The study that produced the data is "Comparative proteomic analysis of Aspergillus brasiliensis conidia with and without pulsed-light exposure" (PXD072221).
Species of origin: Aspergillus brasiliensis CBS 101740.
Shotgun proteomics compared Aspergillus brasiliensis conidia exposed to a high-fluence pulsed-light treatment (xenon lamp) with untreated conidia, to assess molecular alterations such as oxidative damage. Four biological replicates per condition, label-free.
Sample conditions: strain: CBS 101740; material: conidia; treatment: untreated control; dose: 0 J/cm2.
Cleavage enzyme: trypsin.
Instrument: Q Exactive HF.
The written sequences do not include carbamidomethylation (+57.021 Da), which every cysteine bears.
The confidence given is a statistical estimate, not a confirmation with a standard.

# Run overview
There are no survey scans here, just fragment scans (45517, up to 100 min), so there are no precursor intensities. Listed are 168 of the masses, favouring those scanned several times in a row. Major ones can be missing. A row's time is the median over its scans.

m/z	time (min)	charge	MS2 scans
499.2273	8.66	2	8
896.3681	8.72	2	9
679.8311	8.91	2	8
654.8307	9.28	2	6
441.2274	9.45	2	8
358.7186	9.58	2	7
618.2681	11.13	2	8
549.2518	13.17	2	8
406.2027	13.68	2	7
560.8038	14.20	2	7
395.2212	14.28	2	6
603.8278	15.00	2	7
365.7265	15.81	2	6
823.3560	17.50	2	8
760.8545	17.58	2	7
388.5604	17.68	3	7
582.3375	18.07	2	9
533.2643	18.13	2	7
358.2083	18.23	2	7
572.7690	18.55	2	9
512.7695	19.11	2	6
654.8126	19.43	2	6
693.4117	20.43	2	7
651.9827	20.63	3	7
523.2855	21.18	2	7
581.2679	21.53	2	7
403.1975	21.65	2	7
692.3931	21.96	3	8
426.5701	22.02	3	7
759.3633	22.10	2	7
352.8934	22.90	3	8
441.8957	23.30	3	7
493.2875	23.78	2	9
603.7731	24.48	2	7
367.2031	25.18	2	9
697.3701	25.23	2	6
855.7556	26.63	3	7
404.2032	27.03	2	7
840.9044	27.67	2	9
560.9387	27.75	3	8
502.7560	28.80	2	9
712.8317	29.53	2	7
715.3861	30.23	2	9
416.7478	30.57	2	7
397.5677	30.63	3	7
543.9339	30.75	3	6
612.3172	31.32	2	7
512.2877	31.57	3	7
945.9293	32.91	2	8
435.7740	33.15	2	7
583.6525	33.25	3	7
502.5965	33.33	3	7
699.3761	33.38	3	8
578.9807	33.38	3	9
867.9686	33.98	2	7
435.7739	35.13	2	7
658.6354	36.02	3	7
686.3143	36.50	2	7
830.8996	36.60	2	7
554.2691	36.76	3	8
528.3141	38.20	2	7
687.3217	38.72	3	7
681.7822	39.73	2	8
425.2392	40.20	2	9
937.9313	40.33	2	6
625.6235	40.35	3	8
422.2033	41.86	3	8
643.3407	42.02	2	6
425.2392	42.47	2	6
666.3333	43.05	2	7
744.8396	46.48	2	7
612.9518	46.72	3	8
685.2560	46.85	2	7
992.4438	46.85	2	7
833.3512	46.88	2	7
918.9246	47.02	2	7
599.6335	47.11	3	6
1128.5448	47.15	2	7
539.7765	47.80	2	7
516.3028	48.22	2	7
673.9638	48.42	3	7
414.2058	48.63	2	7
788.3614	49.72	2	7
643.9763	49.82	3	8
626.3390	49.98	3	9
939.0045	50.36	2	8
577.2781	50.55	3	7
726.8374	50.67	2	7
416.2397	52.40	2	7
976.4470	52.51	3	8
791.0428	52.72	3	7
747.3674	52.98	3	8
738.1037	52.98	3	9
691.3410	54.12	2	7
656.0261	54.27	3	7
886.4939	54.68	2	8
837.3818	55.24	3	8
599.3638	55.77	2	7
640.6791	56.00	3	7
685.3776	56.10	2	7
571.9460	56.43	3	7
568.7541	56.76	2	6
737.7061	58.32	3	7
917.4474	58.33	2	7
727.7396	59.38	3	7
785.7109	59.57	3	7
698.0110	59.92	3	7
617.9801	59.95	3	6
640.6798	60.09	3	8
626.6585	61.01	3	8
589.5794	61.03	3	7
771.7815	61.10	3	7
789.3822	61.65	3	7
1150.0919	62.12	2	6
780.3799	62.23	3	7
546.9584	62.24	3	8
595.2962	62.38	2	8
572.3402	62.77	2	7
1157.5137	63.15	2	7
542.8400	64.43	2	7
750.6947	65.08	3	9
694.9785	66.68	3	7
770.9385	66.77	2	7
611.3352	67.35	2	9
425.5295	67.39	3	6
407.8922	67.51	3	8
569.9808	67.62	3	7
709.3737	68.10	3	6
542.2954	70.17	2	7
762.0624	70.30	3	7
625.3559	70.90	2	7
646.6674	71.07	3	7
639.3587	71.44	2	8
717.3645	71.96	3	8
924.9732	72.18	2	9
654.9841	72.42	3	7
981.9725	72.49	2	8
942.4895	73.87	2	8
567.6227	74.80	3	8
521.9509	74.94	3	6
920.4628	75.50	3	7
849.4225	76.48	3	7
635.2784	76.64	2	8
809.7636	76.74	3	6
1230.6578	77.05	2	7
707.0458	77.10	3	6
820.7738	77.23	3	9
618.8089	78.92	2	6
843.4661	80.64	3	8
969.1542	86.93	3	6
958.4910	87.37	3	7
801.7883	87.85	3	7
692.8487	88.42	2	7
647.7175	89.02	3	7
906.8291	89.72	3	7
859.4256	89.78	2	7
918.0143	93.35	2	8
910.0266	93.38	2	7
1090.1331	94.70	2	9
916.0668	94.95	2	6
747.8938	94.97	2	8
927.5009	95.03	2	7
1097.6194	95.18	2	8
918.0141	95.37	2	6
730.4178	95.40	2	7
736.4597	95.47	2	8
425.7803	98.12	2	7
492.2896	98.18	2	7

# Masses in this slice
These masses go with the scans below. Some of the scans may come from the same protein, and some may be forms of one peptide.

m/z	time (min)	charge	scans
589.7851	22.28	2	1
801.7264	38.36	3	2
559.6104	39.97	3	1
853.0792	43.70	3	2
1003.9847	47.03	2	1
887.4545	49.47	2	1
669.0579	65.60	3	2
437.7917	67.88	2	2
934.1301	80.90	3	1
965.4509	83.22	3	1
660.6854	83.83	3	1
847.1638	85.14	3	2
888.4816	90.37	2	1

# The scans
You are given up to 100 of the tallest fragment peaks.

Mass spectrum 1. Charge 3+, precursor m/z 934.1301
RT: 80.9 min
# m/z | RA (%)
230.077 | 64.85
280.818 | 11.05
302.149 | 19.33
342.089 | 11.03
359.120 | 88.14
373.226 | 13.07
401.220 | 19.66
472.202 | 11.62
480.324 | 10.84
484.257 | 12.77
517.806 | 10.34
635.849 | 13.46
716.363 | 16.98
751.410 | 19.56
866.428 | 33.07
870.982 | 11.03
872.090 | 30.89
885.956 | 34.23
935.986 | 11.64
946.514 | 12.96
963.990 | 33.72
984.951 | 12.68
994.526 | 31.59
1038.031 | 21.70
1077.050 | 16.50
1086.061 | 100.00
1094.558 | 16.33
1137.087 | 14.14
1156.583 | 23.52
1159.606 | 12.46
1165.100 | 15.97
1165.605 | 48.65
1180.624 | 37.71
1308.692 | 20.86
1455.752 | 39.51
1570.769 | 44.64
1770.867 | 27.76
Fragment matches: 1086.061 [y19 2+], 359.120 [b3], 230.077 [b2], 1570.769 [y13], 1455.752 [y12], 1180.624 [y10], 885.956 [y15 2+], 963.990 [y17 2+], 866.428 [y7], 994.526 [y8], 1770.867 [y15], 1156.583 [y21-NH3 2+], 1308.692 [y11], 401.220 [int. PFGV], 751.410 [y6], 302.149 [int. PFG], 1077.050 [y19-H2O 2+], 1165.100 [y21 2+], 472.202 [b4], 342.089 [b3-NH3]
Best candidate: NDELGTPFGVTVDFQSVKDNTFTLR
Confidence: 0.99
Other candidates: nothing close
From: glycine--tRNA ligase (ASPBRDRAFT_58086, A0A1L9UB14)

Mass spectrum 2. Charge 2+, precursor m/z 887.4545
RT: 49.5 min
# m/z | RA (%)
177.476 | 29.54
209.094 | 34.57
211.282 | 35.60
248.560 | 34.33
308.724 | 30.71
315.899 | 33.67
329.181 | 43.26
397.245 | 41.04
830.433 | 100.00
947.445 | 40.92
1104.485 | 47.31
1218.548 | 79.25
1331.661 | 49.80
Fragment matches: 830.433 [y7], 1218.548 [y10], 1331.661 [y11], 329.181 [b3]
Best candidate: QSLLINCNPETNTLR picked at isotope +1
Confidence: 0.80
Other candidates: nothing close
From: glycine--tRNA ligase (ASPBRDRAFT_58086, A0A1L9UB14), if the peptide is right

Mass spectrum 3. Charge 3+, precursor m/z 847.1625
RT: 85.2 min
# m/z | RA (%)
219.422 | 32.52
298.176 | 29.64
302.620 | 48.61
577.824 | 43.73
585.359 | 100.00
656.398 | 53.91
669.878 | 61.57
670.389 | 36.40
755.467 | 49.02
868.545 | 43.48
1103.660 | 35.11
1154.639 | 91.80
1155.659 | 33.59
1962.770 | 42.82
Fragment matches: 585.359 [y5], 1154.639 [b12], 669.878 [b14 2+], 656.398 [y6], 755.467 [y7], 577.824 [b12 2+], 868.545 [y8], 298.176 [b3-H2O]
Best candidate: TTLLGAKPSVADIAVYALVAPLVEK
Confidence: 0.90
Other candidates: nothing close
From: tRNA-binding domain-containing protein (ASPBRDRAFT_48399, A0A1L9U5C9)

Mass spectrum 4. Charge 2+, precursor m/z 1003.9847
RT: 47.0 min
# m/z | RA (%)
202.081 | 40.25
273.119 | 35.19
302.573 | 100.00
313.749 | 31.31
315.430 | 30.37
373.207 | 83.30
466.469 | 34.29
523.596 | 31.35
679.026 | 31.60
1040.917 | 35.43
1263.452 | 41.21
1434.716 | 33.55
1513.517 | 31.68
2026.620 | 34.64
Fragment matches: 373.207 [y3], 202.081 [b2], 273.119 [b3], 1434.716 [y12]
Best candidate: SNASPDVQCVYTTPIPEK picked at isotope +1
Confidence: 0.60
Other candidates: nothing close
From: glycine--tRNA ligase (ASPBRDRAFT_58086, A0A1L9UB14), if the peptide is right

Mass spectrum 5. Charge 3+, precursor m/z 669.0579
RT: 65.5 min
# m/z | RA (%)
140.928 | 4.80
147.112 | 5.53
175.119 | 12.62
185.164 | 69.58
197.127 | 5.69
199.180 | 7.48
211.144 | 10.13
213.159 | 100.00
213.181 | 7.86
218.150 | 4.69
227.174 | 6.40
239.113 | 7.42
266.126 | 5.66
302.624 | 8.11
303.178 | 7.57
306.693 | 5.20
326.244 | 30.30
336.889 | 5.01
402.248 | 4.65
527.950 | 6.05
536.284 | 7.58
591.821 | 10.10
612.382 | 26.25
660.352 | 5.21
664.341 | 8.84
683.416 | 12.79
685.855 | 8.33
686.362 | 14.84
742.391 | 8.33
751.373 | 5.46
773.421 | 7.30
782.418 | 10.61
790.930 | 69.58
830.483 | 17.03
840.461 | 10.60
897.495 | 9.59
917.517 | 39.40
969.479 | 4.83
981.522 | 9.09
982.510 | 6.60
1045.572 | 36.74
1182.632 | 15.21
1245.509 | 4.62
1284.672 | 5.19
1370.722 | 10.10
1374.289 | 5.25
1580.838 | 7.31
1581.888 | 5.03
Fragment matches: 213.159 [b2], 185.164 [a2], 790.930 [y14 2+], 917.517 [y8], 1045.572 [y9], 326.244 [b3], 612.382 [y5], 830.483 [y7], 1182.632 [y10], 683.416 [y6], 175.119 [y1], 782.418 [y14-NH3 2+], 840.461 [y15 2+], 211.144 [int. PL], 1370.722 [y12], 591.821 [y10 2+], 664.341 [int. PLSTHQ], 685.855 [y12 2+], 742.391 [y13 2+], 536.284 [int. PLSTH], 303.178 [y2], 199.180 [int. LI-CO], 239.113 [int. TH], 1580.838 [y14], 227.174 [int. LI], 197.127 [int. VP], 266.126 [int. HQ], 306.693 [y5 2+], 402.248 [y3]
Best candidate: VLIVPLSTHQSFAPLVQR
Confidence: 0.99
Other candidates: nothing close
From: glycine--tRNA ligase (ASPBRDRAFT_58086, A0A1L9UB14)

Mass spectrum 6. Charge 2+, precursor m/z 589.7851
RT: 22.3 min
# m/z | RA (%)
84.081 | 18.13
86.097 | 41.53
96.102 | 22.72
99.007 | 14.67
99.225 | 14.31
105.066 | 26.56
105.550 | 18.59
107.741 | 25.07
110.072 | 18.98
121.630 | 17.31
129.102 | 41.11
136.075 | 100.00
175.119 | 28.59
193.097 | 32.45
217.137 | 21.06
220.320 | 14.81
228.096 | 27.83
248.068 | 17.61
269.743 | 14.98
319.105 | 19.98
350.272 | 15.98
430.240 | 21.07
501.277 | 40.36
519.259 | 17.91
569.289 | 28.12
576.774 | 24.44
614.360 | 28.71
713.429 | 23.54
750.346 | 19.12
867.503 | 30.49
Fragment matches: 86.097 [imm. L/I], 501.277 [y5], 867.503 [y9-CH4SO], 614.360 [y6], 175.119 [y1], 713.429 [y7], 430.240 [y4], 319.105 [b3], 248.068 [b2]
Best candidate: SCAM[Oxidation]VLAASPR
Confidence: 0.99
Other candidates: nothing close
From: tRNA-binding domain-containing protein (ASPBRDRAFT_48399, A0A1L9U5C9)

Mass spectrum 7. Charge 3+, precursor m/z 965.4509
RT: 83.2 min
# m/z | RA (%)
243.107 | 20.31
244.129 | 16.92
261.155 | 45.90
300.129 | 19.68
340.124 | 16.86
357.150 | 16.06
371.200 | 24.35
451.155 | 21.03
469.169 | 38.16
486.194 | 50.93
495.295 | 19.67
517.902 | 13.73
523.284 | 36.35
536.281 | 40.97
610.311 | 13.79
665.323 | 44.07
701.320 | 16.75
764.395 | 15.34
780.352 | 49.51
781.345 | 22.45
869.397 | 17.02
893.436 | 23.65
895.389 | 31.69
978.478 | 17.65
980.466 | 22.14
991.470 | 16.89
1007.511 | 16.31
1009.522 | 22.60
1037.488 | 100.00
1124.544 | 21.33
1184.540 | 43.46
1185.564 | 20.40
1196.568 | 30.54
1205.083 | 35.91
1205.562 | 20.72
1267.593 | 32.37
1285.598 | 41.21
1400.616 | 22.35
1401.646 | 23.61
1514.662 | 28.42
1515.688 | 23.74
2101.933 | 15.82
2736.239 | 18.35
Fragment matches: 1037.488 [y9], 486.194 [b6], 780.352 [y6], 261.155 [y2], 665.323 [y5], 1184.540 [y10], 1285.598 [y11], 536.281 [y4], 469.169 [b6-NH3], 523.284 [int. PPSGAL], 1205.083 [y23 2+], 1267.593 [b15], 895.389 [b11], 1196.568 [b14], 1514.662 [y13], 371.200 [y3-H2O], 893.436 [y7], 1400.616 [y12], 980.466 [y8], 243.107 [b3], 300.129 [b4], 244.129 [y2-NH3], 991.470 [y18-H2O 2+], 340.124 [b5-NH3], 357.150 [b5]
Best candidate: NAGGGEPPSGALSTAINDTFGSLDEFQNK
Confidence: 0.99
Other candidates: nothing close
From: Superoxide dismutase (ASPBRDRAFT_43960, A0A1L9UH95)

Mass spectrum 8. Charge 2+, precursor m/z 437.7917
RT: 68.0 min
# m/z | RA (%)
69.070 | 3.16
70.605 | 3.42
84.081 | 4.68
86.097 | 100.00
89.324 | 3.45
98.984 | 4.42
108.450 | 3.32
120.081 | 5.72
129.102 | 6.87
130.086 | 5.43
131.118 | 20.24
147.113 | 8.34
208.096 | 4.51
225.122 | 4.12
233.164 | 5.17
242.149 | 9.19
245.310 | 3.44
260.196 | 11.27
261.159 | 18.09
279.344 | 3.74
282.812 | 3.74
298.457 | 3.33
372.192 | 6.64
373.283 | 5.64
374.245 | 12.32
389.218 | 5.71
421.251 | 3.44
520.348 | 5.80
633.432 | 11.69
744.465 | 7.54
Fragment matches: 86.097 [imm. L/I], 261.159 [int. LF], 374.245 [int. LFL], 633.432 [y5], 260.196 [y2], 242.149 [b2], 147.113 [y1], 744.465 [y6-NH3], 129.102 [y1-H2O], 520.348 [y4], 120.081 [imm. F], 389.218 [int. QLF], 373.283 [y3], 130.086 [y1-NH3], 233.164 [int. LF-CO], 84.081 [imm. K-NH3], 225.122 [b2-NH3]
Best candidate: IQLFLLK
Confidence: 0.90
Other candidates: nothing close
From: glycine--tRNA ligase (ASPBRDRAFT_58086, A0A1L9UB14)

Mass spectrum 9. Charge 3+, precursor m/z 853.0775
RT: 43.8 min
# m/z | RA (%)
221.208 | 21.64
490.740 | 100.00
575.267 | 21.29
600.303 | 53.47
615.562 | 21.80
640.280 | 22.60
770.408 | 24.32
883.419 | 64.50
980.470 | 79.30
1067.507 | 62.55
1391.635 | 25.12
Fragment matches: 490.740 [y10 2+], 980.470 [y10], 883.419 [y9], 1067.507 [y11], 600.303 [y6], 1391.635 [b14], 575.267 [b12 2+]
Best candidate: VAEGEDSHAGPVELVSPPADAPAGER
Confidence: 0.60
Other candidates: nothing close
From: tRNA-binding domain-containing protein (ASPBRDRAFT_48399, A0A1L9U5C9), if the peptide is right

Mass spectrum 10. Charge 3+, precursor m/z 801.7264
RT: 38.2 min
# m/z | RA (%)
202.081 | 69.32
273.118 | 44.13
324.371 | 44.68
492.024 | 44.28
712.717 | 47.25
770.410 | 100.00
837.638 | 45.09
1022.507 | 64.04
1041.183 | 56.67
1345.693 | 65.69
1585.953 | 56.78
Fragment matches: 770.410 [y7], 202.081 [b2], 1345.693 [y12], 1022.507 [y18 2+], 273.118 [b3]
Best candidate: SNASPDVQCVYTTPIPEKGSPR
Confidence: 0.60
Other candidates: nothing close
From: glycine--tRNA ligase (ASPBRDRAFT_58086, A0A1L9UB14), if the peptide is right

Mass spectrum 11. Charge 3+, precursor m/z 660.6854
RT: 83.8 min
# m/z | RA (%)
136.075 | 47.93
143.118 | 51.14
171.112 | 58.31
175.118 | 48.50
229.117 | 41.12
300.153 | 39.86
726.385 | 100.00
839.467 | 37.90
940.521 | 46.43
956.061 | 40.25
Fragment matches: 726.385 [y6], 171.112 [b2], 143.118 [a2], 175.118 [y1], 136.075 [imm. Y], 940.521 [y8], 229.117 [int. VE], 300.153 [b3], 839.467 [y7]
Best candidate: AVEIGLVDNETLGYFLAR
Confidence: 0.90
Other candidates: nothing close
From: glycine--tRNA ligase (ASPBRDRAFT_58086, A0A1L9UB14)

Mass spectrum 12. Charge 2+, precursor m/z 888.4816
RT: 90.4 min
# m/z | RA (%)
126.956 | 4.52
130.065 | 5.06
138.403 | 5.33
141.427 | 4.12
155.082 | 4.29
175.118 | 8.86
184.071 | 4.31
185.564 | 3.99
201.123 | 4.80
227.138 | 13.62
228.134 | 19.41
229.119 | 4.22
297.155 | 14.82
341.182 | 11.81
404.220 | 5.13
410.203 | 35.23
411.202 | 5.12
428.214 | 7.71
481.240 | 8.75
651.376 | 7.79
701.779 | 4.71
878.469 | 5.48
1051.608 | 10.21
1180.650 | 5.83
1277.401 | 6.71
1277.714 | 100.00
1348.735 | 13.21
Fragment matches: 1277.714 [y11], 410.203 [b4-H2O], 228.134 [int. IN], 227.138 [b2], 1348.735 [y12], 341.182 [b3], 1051.608 [y9], 175.118 [y1], 481.240 [b5-H2O], 651.376 [y5], 428.214 [b4], 1180.650 [y10], 201.123 [int. SL]
Best candidate: [Acetyl]-AINSAPESSLLSLLYR
Confidence: 0.99
Other candidates: nothing close
From: tRNA-binding domain-containing protein (ASPBRDRAFT_48399, A0A1L9U5C9)

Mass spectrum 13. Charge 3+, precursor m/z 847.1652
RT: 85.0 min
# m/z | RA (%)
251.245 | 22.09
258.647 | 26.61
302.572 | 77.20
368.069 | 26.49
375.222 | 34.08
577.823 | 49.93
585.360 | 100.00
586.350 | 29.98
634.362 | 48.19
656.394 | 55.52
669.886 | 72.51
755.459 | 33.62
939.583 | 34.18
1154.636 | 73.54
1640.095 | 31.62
Same precursor as scan 3 and at about the same time. The peaks in common include scan 3's b12, b12 2+, b14 2+, y5, y6 and y7.
Fragment matches: 585.360 [y5], 1154.636 [b12], 669.886 [b14 2+], 656.394 [y6], 577.823 [b12 2+], 634.362 [b13 2+], 939.583 [y9], 375.222 [y3], 755.459 [y7]
Best candidate: TTLLGAKPSVADIAVYALVAPLVEK
Confidence: 0.90
Other candidates: nothing close
From: tRNA-binding domain-containing protein (ASPBRDRAFT_48399, A0A1L9U5C9)

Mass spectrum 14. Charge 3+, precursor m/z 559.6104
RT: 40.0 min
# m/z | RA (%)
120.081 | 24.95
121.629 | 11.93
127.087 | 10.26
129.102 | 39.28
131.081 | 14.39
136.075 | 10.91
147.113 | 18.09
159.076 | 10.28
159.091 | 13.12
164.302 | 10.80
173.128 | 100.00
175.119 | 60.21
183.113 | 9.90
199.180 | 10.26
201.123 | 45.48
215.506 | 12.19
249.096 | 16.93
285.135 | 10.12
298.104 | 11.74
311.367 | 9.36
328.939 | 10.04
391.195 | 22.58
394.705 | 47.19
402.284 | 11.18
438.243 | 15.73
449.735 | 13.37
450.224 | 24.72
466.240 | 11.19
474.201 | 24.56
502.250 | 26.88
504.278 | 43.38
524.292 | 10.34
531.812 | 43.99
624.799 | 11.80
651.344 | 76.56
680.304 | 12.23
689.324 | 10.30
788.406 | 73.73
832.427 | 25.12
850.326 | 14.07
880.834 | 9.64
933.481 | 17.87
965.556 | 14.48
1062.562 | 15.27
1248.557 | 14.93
Fragment matches: 173.128 [a2], 201.123 [b2], 129.102 [y1-H2O], 832.427 [y6], 147.113 [y1], 933.481 [y7], 159.091 [imm. W], 680.304 [y11-H2O 2+], 624.799 [y10 2+], 402.284 [y3], 689.324 [y11 2+], 183.113 [b2-H2O]
Best candidate: SLVEGEETWEDVRK
Confidence: 0.99
Other candidates: nothing close
From: glycine--tRNA ligase (ASPBRDRAFT_58086, A0A1L9UB14)

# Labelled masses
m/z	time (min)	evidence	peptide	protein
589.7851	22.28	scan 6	SCAM[Oxidation]VLAASPR	tRNA-binding domain-containing protein (A0A1L9U5C9)
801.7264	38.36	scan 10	SNASPDVQCVYTTPIPEKGSPR (uncertain)	glycine--tRNA ligase (A0A1L9UB14), if the peptide is right
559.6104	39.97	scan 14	SLVEGEETWEDVRK	glycine--tRNA ligase (A0A1L9UB14)
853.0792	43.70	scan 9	VAEGEDSHAGPVELVSPPADAPAGER (uncertain)	tRNA-binding domain-containing protein (A0A1L9U5C9), if the peptide is right
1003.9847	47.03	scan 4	SNASPDVQCVYTTPIPEK picked at isotope +1 (uncertain)	glycine--tRNA ligase (A0A1L9UB14), if the peptide is right
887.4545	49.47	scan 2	QSLLINCNPETNTLR picked at isotope +1 (uncertain)	glycine--tRNA ligase (A0A1L9UB14), if the peptide is right
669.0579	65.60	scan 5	VLIVPLSTHQSFAPLVQR	glycine--tRNA ligase (A0A1L9UB14)
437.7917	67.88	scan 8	IQLFLLK	glycine--tRNA ligase (A0A1L9UB14)
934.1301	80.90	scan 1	NDELGTPFGVTVDFQSVKDNTFTLR	glycine--tRNA ligase (A0A1L9UB14)
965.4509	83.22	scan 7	NAGGGEPPSGALSTAINDTFGSLDEFQNK	Superoxide dismutase (A0A1L9UH95)
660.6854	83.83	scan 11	AVEIGLVDNETLGYFLAR	glycine--tRNA ligase (A0A1L9UB14)
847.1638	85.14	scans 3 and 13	TTLLGAKPSVADIAVYALVAPLVEK	tRNA-binding domain-containing protein (A0A1L9U5C9)
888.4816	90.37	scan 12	[Acetyl]-AINSAPESSLLSLLYR	tRNA-binding domain-containing protein (A0A1L9U5C9)

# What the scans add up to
- Scans 1, 5, 8, 11 and 14: 5 peptides of glycine--tRNA ligase (ASPBRDRAFT_58086, A0A1L9UB14). These scans cover residues 318-342, 542-559, 587-611 and 632-645 of its 1246 residues. Scans 2, 4 and 10 may belong here too.
- Scans 3, 6, 12 and 13: 3 peptides of tRNA-binding domain-containing protein (ASPBRDRAFT_48399, A0A1L9U5C9). These scans cover residues 2-17, 90-114 and 337-347 of its 451 residues. Scan 9 may belong here too.